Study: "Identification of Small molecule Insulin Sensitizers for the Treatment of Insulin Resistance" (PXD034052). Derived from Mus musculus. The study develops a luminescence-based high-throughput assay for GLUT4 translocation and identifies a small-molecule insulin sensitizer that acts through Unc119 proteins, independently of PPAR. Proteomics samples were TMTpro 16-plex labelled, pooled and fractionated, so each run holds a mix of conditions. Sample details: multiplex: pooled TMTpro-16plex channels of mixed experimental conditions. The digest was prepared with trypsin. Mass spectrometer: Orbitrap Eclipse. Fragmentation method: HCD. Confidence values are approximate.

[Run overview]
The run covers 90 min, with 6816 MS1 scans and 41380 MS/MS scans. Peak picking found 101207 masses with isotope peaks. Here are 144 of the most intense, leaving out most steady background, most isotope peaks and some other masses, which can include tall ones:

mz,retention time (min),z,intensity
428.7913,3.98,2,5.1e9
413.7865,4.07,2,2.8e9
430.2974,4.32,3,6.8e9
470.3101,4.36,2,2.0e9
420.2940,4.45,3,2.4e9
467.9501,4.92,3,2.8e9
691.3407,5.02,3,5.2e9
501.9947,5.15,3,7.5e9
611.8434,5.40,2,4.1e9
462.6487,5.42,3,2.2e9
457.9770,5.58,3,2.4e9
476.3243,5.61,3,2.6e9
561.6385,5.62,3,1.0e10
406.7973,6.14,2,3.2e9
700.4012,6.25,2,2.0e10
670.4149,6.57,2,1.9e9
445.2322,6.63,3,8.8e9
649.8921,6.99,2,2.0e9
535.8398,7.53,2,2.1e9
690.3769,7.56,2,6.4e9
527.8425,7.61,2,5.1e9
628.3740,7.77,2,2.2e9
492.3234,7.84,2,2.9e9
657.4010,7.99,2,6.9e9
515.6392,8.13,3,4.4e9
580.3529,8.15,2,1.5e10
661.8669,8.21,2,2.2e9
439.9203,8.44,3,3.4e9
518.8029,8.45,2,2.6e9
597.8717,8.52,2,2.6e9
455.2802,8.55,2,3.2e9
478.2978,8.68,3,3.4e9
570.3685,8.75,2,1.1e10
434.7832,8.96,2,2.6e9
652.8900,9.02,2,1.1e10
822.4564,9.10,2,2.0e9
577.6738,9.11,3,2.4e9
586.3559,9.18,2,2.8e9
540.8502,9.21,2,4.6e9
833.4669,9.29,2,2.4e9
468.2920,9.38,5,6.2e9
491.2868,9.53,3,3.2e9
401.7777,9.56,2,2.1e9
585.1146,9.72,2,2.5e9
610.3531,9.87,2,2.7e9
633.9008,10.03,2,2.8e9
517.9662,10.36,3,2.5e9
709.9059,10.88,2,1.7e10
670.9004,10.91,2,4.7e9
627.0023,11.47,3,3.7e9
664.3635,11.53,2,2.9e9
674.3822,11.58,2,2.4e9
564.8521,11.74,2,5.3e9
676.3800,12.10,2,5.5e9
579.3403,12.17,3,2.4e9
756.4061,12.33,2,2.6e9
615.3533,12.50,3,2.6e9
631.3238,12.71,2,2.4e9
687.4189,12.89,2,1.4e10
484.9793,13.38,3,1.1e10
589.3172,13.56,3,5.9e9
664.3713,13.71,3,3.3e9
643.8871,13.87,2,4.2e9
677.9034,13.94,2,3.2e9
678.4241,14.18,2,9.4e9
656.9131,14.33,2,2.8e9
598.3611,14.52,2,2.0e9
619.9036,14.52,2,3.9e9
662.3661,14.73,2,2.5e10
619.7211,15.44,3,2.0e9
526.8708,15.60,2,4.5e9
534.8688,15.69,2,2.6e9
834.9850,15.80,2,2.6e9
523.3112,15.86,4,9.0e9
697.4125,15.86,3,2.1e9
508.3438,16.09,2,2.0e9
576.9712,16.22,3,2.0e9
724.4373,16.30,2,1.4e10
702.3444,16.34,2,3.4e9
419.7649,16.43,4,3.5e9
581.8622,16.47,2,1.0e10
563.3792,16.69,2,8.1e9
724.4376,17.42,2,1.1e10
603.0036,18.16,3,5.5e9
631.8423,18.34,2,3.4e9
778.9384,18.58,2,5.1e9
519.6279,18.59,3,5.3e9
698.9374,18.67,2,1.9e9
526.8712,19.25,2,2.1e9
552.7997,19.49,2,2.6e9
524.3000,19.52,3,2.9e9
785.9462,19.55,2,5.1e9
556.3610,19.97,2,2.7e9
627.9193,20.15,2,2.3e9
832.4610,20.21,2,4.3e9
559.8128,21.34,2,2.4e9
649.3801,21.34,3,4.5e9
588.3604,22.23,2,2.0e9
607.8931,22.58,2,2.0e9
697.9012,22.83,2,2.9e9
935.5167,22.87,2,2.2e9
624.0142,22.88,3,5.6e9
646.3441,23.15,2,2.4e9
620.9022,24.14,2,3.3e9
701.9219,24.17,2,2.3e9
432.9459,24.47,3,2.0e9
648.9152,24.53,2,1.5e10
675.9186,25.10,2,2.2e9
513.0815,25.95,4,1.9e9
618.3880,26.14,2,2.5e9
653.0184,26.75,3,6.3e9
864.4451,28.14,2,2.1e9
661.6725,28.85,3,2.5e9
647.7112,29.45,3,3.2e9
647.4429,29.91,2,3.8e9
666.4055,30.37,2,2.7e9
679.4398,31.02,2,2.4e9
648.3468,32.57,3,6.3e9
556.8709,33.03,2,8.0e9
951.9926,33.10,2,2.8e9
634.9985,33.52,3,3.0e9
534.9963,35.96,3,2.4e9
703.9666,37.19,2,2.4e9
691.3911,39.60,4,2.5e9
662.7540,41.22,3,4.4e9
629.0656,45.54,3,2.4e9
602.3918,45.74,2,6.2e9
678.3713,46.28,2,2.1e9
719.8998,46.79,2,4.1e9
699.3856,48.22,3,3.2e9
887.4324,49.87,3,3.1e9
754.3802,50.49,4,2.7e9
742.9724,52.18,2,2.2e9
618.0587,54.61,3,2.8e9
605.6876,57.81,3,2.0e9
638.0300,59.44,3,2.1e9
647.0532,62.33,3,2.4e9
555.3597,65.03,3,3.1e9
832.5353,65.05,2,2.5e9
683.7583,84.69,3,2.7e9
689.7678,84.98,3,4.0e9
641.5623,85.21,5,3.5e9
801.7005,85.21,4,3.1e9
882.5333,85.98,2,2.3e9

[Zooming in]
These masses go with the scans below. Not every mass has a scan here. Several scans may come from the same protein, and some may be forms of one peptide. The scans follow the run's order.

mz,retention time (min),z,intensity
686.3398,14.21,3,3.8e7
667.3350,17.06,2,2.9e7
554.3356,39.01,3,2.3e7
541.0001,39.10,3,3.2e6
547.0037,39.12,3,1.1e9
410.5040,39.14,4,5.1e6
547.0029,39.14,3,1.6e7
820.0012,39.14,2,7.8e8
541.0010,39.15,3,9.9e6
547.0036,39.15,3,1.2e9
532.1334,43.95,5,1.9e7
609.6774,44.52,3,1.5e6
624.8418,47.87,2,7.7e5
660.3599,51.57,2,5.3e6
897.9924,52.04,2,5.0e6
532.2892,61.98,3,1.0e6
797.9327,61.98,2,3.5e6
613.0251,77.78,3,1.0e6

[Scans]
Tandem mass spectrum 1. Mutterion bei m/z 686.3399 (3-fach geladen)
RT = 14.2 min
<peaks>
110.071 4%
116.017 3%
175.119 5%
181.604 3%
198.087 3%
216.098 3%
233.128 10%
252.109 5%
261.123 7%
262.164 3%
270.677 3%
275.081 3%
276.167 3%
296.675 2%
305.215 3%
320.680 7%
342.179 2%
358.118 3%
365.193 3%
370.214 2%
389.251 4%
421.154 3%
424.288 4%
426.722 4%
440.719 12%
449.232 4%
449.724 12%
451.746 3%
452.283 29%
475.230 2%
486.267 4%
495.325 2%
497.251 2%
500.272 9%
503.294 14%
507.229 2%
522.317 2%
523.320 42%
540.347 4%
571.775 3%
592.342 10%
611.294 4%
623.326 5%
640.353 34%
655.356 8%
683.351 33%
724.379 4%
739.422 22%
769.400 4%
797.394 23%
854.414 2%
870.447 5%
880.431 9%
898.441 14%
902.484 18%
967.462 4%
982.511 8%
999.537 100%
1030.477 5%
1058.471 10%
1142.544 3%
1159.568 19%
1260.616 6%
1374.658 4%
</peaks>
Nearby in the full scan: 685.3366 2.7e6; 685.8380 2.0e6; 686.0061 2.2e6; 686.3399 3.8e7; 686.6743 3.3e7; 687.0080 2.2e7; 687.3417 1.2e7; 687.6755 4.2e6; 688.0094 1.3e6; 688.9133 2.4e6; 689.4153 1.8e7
Identified fragments:
999.537	y8
523.320	b2
640.353	y5
683.351	b3
452.283	b1
797.394	b4
739.422	y6
1159.568	y9
902.484	y7
503.294	y4
898.441	b5
233.128	internal PY-28
1058.471	b6
500.272	y8^2+
880.431	b5-18
982.511	y8-17
655.356	a3
261.123	internal PY
320.680	y5^2+
1260.616	y10
175.119	y1
252.109	internal HN
1030.477	a6
623.326	y5-17
870.447	a5
424.288	a1
769.400	a4
724.379	internal PYVHNI
1374.658	y11
110.071	immonium H
611.294	internal PYVHN
389.251	y3
486.267	y4-17
216.098	internal NT
198.087	internal NT-18
365.193	internal HNI
276.167	y2
275.081	internal C(+57.02)N
305.215	tag ion
421.154	internal C(+57.02)PY
1142.544	y9-17
451.746	y7^2+
571.775	y9-17^2+
495.325	a2
370.214	y6^2+
497.251	internal PYVH
Sequence: (+304.21)-FAC(+57.02)NTC(+57.02)PYVHNITR (confident, 99%)
From: DNA-directed RNA polymerase III subunit RPC10 (Polr3k, Q9CQZ7)

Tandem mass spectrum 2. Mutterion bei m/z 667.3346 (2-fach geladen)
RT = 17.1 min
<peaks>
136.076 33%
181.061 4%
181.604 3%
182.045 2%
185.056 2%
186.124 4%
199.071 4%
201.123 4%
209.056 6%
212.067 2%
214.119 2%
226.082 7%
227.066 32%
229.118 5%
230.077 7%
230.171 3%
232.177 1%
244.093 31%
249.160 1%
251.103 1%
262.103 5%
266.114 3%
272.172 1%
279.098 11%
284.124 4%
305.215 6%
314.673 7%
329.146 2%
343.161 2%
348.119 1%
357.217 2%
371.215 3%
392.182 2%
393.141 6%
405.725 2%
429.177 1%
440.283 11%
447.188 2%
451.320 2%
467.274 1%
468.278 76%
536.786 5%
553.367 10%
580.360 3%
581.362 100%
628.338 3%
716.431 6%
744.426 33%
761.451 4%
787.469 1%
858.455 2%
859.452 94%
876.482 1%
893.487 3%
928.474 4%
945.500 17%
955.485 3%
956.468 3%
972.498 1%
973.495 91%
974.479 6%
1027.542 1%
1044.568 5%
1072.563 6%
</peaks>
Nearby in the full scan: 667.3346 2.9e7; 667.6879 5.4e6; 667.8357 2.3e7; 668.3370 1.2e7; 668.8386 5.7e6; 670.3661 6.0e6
Identified fragments:
581.362	b2
859.452	b4
973.495	b5
468.278	b1
136.076	immonium Y
744.426	b3
244.093	y2-18
945.500	a5
440.283	a1
279.098	internal YD
553.367	a2
230.077	internal DN
716.431	a3
305.215	tag ion
1072.563	b6
393.141	internal YDN
262.103	y2
1044.568	a6
229.118	internal VE
201.123	internal VE-28
186.124	internal NV-28
955.485	b5-18
956.468	b5-17
392.182	internal IYD
214.119	internal NV
329.146	internal DNV
343.161	y3-18
251.103	internal YD-28
Sequence: (+304.21)-YIYDNVEN (confident, 98%)
From: Calumenin (Calu, Q6XLQ8)

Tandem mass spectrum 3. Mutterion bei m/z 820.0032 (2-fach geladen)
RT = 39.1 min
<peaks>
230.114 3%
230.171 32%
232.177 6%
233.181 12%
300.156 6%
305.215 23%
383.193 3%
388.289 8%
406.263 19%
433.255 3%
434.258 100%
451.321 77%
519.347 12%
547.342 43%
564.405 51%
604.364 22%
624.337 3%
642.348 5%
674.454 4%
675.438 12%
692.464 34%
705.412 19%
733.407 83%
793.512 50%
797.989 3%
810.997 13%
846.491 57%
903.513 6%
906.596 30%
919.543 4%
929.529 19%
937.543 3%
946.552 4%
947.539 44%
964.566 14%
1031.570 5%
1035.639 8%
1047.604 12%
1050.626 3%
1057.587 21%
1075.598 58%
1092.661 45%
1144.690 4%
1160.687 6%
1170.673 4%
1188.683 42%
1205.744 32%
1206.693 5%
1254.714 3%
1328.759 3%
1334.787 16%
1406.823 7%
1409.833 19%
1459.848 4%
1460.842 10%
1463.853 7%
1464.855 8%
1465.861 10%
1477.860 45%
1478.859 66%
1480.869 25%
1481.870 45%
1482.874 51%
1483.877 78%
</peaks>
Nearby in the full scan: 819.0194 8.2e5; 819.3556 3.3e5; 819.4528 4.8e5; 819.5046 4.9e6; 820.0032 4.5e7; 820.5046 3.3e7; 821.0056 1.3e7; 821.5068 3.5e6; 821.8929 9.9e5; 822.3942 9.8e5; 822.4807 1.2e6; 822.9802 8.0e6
Identified fragments:
434.258	b1
733.407	b4
451.321	y1
1075.598	b7
846.491	b5
564.405	y2
793.512	y4
1092.661	y7
947.539	b6
547.342	b2
1188.683	b8
692.464	y3
1205.744	y8
906.596	y5
305.215	tag ion
604.364	b3
1057.587	b7-18
406.263	a1
705.412	a4
929.529	b6-18
810.997	precursor-18^2+
519.347	a2
1047.604	a7
675.438	y3-17
1035.639	y6
1160.687	a8
300.156	internal IGE
919.543	a6
674.454	y3-18
1170.673	b8-18
230.114	internal TQ
Sequence: (+304.21)-EIGELTQLK(+304.21) (confident, 99%)
From: Ras suppressor protein 1 (Rsu1, Q01730)

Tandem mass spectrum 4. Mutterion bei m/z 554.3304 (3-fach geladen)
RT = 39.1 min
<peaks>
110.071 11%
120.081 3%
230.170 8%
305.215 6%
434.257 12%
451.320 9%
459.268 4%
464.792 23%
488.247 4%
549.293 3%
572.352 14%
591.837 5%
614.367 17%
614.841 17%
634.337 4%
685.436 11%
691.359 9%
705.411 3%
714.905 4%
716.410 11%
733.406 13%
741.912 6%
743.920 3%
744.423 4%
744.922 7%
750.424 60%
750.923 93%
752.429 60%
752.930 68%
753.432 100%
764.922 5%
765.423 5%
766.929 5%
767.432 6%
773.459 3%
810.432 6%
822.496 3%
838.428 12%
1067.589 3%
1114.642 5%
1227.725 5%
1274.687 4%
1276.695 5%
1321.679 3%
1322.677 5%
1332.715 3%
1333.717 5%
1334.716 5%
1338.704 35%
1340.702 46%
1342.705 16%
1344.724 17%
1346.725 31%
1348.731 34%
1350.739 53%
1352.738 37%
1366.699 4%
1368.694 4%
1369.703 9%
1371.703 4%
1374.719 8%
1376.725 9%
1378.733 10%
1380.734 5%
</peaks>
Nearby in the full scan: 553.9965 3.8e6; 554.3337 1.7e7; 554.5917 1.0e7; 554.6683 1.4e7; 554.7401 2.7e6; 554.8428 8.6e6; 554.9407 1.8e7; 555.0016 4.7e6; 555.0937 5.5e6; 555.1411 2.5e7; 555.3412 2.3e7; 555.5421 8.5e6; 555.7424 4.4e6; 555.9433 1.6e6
Identified fragments: no assignments
Sequence: no reliable match

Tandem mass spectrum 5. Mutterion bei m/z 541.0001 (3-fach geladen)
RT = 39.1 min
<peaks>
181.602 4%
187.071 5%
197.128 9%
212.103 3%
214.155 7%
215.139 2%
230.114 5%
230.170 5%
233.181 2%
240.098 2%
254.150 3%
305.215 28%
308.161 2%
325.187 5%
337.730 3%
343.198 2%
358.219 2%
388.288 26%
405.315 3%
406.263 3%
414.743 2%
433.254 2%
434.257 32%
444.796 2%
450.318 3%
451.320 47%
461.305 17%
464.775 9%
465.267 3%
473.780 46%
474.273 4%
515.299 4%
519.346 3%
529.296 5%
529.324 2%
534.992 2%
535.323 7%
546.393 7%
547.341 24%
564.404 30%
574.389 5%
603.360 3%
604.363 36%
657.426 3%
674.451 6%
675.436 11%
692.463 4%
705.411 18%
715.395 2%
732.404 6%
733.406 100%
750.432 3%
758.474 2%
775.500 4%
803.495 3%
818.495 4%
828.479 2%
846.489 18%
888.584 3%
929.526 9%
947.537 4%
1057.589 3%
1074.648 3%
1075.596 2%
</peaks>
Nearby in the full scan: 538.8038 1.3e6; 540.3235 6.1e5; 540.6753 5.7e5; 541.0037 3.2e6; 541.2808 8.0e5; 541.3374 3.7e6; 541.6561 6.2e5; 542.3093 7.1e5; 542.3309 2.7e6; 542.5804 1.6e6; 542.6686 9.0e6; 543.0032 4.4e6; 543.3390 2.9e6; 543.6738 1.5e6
Identified fragments: no assignments
Sequence: unidentified

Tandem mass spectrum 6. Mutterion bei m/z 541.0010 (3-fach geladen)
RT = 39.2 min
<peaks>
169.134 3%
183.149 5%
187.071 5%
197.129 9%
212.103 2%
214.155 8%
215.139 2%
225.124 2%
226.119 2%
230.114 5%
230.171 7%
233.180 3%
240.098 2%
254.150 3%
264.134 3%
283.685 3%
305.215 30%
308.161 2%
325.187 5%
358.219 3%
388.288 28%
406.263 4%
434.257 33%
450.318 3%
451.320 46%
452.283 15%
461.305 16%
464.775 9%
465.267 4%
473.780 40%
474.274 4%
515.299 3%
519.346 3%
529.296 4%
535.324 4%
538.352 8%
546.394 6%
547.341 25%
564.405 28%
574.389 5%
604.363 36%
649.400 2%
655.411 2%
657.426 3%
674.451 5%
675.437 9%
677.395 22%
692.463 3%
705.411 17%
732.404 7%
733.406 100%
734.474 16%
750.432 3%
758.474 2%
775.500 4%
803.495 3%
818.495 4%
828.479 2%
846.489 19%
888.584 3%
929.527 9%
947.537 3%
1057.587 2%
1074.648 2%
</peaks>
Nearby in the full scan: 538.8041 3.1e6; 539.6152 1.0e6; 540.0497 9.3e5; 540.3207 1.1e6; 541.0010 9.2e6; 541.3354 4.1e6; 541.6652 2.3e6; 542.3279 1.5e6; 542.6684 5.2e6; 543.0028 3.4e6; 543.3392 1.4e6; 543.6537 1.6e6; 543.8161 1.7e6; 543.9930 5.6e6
Compared with scan 3, this peptide measures about 18.01 Da lighter. The peaks in common include scan 3's b1, b2, b3, b4, b5, y1, y2 and y3. Moved by the same mass: scan 3's b6 to 929.527, b7 to 1057.587, y4 to 775.500, y5 to 888.584, y7 to 1074.648.
Identified fragments:
733.406	b4
451.320	y1
604.363	b3
434.257	b1
305.215	tag ion
564.405	y2
547.341	b2
846.489	b5
705.411	a4
675.437	y3-17
929.527	b6
197.129	internal LT(-18.01)
546.394	y2-18
187.071	internal GE
325.187	internal LT(-18.01)Q
674.451	y3-18
535.324	precursor-17^3+
406.263	a1
818.495	a5
775.500	y4
519.346	a2
169.134	internal LT(-18.01)-28
692.463	y3
888.584	y5
1057.587	b7
758.474	y4-17
828.479	b5-18
1074.648	y7
212.103	internal T(-18.01)Q
Sequence: (+304.21)-EIGELT(-18.01)QLK(+304.21) (probable, 90%)
From: Ras suppressor protein 1 (Rsu1, Q01730)

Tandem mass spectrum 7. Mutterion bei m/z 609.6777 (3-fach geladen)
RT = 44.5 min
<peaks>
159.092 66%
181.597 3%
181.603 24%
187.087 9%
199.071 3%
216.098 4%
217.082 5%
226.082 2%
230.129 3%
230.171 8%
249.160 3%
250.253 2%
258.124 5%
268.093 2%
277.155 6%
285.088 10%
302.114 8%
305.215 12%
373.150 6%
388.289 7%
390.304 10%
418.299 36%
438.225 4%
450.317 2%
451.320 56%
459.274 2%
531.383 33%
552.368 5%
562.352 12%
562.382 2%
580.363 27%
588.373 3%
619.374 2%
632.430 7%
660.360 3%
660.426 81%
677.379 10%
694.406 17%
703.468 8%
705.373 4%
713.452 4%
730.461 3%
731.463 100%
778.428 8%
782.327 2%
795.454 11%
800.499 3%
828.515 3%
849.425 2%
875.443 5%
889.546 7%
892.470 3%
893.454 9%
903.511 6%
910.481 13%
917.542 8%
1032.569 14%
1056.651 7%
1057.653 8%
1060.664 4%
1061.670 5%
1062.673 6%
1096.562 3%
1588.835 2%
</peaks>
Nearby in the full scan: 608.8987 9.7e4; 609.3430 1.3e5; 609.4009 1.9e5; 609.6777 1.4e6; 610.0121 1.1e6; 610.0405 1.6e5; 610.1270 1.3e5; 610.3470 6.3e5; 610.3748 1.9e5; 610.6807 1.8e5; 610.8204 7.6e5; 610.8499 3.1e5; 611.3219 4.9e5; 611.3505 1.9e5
Identified fragments:
731.463	b4
660.426	b3
159.092	immonium W
451.320	y1
418.299	b1
531.383	b2
580.363	y2
694.406	y3
1032.569	b6
910.481	y5
305.215	tag ion
562.352	y2-18
795.454	y4
390.304	a1
677.379	y3-17
893.454	y5-17
703.468	a4
778.428	y4-17
302.114	internal WD
917.542	b5
889.546	a5
632.430	a3
373.150	internal AWD
217.082	internal DT
258.124	internal AW
713.452	b4-18
705.373	y9^2+
216.098	internal TN
199.071	internal DT-18
892.470	y5-18
230.129	internal AW-28
1096.562	y6
Sequence: (+304.21)-ILEAWDTNEK(+304.21) (confident, 99%)
From: Serine/threonine-protein phosphatase 6 regulatory subunit 3 (Ppp6r3, Q922D4)

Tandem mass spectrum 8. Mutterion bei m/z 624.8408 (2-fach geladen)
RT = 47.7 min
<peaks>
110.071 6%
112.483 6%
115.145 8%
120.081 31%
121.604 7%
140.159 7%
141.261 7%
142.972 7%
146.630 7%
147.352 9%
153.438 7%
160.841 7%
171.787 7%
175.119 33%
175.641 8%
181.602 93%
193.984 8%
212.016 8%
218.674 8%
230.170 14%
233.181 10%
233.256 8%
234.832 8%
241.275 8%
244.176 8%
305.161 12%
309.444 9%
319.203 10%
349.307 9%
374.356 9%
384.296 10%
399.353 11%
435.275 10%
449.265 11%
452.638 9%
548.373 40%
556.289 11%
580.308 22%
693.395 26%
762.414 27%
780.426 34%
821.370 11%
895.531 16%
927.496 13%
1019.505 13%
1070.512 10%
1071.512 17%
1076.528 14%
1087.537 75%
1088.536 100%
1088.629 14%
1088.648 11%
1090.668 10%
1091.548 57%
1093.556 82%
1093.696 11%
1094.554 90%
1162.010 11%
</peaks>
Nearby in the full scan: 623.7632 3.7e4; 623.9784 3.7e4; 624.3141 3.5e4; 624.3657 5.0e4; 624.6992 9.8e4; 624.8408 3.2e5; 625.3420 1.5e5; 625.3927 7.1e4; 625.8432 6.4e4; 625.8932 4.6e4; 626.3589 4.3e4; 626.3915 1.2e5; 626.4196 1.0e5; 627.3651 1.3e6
Identified fragments:
780.426	b5
175.119	y1
120.081	immonium F
762.414	b5-18
693.395	b4
580.308	b3
927.496	b6
305.161	y2-17
556.289	y4
449.265	b2
Sequence: (+304.21)-SGMLSFFR (confident, 99%)
From: 1-phosphatidylinositol 3-phosphate 5-kinase (Pikfyve, Q9Z1T6)

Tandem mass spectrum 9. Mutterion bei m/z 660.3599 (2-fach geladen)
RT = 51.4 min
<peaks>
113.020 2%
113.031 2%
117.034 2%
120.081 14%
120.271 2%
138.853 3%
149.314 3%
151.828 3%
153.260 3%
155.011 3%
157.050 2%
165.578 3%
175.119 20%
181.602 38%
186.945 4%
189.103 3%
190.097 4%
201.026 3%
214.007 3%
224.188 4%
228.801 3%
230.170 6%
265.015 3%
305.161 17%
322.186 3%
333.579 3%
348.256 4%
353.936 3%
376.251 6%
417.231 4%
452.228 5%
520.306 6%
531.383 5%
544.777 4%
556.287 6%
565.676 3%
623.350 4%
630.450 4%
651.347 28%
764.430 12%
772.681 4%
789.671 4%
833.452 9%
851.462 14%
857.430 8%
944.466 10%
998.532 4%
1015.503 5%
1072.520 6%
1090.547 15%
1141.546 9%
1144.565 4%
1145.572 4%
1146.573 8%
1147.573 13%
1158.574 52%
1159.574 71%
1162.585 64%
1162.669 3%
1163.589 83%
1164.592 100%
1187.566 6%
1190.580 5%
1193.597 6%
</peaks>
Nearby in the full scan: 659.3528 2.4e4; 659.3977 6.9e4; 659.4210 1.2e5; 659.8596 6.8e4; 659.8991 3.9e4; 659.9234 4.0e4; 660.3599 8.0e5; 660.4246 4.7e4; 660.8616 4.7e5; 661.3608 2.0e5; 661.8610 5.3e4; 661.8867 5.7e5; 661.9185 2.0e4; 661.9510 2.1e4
Compared with scan 8, the neutral mass is about 71.04 Da heavier. Recurring here: that scan's y1 and y4. Moved by the same mass: that scan's b2 to 520.306 (b3 here), b3 to 651.347 (b4 here), b4 to 764.430 (b5 here), b5 to 851.462 (b6 here), b6 to 998.532 (b7 here).
Identified fragments:
651.347	b4
175.119	y1
305.161	y2-17
851.462	b6
120.081	immonium F
764.430	b5
944.466	y8
833.452	b6-18
857.430	y7
376.251	b1
520.306	b3
556.287	y4
452.228	y3-17
998.532	b7
348.256	a1
623.350	a4
322.186	y2
Sequence: (+304.21)-ASGMLSFFR (confident, 99%)
From: 1-phosphatidylinositol 3-phosphate 5-kinase (Pikfyve, Q9Z1T6)

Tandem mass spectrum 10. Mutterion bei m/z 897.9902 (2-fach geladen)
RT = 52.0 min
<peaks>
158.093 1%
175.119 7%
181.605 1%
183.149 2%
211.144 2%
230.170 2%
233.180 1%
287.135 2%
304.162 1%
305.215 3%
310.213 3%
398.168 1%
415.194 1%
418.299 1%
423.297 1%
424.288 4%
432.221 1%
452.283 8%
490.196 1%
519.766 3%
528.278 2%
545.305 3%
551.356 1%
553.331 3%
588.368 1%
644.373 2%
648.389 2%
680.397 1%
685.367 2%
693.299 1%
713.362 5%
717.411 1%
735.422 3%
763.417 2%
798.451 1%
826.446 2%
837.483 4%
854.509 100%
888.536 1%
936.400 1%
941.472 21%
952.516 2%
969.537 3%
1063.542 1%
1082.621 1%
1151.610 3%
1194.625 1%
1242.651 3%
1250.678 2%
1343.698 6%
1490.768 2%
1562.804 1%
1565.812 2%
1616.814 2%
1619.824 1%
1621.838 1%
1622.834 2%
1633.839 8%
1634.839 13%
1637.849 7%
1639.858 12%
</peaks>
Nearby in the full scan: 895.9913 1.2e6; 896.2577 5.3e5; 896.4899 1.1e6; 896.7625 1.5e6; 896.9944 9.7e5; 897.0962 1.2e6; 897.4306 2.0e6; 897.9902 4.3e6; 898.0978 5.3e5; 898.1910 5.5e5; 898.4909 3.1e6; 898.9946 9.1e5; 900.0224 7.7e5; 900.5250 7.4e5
Identified fragments:
854.509	y7
941.472	b5
452.283	b1
175.119	y1
1343.698	y11
713.362	b3
837.483	y7-17
424.288	a1
969.537	y8
310.213	internal PIV
553.331	b2
305.215	tag ion
1242.651	y10
545.305	y4
1151.610	b7
826.446	b4
183.149	internal PI-28
685.367	a3
952.516	y8-17
211.144	internal PI
1250.678	b8
528.278	y4-17
287.135	y2-17
644.373	y5
432.221	y3
304.162	y2
1082.621	y9
490.196	internal TC(+57.02)ID
415.194	y3-17
680.397	internal PIVLQE
798.451	a4
158.093	y1-17
551.356	internal PIVLQ
423.297	internal PIVL
Sequence: (+304.21)-FTC(+57.02)IDPIVLQER (confident, 99%)
From: 1-phosphatidylinositol 3-phosphate 5-kinase (Pikfyve, Q9Z1T6)

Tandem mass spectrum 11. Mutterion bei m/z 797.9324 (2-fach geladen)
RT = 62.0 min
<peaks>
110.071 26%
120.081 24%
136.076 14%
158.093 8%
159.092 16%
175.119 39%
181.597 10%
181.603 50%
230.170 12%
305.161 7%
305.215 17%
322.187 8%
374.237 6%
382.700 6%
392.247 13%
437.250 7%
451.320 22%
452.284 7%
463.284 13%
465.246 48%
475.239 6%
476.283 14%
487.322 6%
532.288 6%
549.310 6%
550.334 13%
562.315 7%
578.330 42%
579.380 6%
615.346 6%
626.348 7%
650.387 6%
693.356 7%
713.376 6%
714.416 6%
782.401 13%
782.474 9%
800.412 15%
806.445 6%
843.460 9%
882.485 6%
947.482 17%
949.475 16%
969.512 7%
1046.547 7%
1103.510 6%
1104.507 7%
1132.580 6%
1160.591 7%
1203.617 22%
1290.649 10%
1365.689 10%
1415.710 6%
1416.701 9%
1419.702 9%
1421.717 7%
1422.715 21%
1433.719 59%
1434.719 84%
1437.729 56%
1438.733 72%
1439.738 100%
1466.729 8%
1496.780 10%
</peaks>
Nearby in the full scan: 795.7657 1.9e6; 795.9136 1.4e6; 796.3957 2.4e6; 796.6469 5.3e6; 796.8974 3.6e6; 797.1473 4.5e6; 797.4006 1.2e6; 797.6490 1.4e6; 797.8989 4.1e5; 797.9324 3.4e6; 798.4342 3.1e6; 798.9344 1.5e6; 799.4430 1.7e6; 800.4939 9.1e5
Identified fragments:
175.119	y1
120.081	immonium F
1203.617	y10
305.215	tag ion
947.482	b6
800.412	b5
136.076	immonium Y
392.247	b1
782.401	b5-18
463.284	b2
322.187	y2
158.093	y1-17
1160.591	b8
969.512	y8
305.161	y2-17
626.348	b3
1046.547	b7
532.288	y4-17
713.376	b4
1132.580	y9
882.485	y7
549.310	y4
Sequence: (+304.21)-SAYSSFVNLFR (confident, 99%)
From: 1-phosphatidylinositol 3-phosphate 5-kinase (Pikfyve, Q9Z1T6)

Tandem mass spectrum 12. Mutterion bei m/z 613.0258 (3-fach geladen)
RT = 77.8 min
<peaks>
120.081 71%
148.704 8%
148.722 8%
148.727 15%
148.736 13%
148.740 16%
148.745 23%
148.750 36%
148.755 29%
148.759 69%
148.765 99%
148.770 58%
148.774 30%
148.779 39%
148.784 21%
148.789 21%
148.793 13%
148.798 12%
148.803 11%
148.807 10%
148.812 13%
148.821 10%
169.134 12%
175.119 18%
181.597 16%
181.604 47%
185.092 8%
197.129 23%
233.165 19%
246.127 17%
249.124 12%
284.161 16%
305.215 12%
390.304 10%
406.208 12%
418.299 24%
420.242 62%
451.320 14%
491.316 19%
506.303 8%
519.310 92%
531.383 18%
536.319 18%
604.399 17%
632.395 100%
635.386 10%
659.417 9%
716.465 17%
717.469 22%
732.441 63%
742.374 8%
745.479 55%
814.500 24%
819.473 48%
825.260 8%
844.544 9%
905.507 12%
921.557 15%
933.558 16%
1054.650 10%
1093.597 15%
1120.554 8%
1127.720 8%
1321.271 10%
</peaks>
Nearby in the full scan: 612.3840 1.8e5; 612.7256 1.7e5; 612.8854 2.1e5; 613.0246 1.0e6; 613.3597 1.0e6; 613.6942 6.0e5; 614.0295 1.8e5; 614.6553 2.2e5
Identified fragments:
632.395	b3
519.310	b2
120.081	immonium F
732.441	y6
420.242	b1
745.479	b4
819.473	y7
491.316	a2
175.119	y1
536.319	y4
604.399	a3
284.161	internal SPV
305.215	tag ion
905.507	b5
406.208	y3-17
635.386	y5
Sequence: (+304.21)-DVILC(+57.02)ISPVITFR (confident, 99%)
From: 1-phosphatidylinositol 3-phosphate 5-kinase (Pikfyve, Q9Z1T6)

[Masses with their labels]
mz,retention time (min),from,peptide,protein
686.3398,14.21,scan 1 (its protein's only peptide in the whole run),(+304.21)-FAC(+57.02)NTC(+57.02)PYVHNITR,Polr3k (rests on one peptide)
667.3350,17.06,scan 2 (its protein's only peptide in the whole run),(+304.21)-YIYDNVEN,Calu (rests on one peptide)
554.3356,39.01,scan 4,unassigned,-
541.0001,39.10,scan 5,unassigned,-
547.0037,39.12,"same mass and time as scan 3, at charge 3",(+304.21)-EIGELTQLK(+304.21),Rsu1
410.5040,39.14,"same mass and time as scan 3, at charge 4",(+304.21)-EIGELTQLK(+304.21),Rsu1
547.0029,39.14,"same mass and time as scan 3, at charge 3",(+304.21)-EIGELTQLK(+304.21),Rsu1
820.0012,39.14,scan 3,(+304.21)-EIGELTQLK(+304.21),Rsu1
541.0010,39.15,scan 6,(+304.21)-EIGELT(-18.01)QLK(+304.21),Rsu1
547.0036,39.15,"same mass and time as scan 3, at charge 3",(+304.21)-EIGELTQLK(+304.21),Rsu1
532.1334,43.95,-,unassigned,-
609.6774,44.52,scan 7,(+304.21)-ILEAWDTNEK(+304.21),Ppp6r3
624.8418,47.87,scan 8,(+304.21)-SGMLSFFR,Pikfyve
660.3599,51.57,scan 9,(+304.21)-ASGMLSFFR,Pikfyve
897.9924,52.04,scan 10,(+304.21)-FTC(+57.02)IDPIVLQER,Pikfyve
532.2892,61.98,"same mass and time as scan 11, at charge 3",(+304.21)-SAYSSFVNLFR,Pikfyve
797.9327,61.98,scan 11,(+304.21)-SAYSSFVNLFR,Pikfyve
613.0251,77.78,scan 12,(+304.21)-DVILC(+57.02)ISPVITFR,Pikfyve

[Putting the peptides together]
- Scans 8, 9, 10, 11 and 12: 5 peptides of 1-phosphatidylinositol 3-phosphate 5-kinase (Pikfyve, Q9Z1T6). These scans cover residues 44-54, 721-732, 1050-1062 and 1739-1747 of its 2097 residues.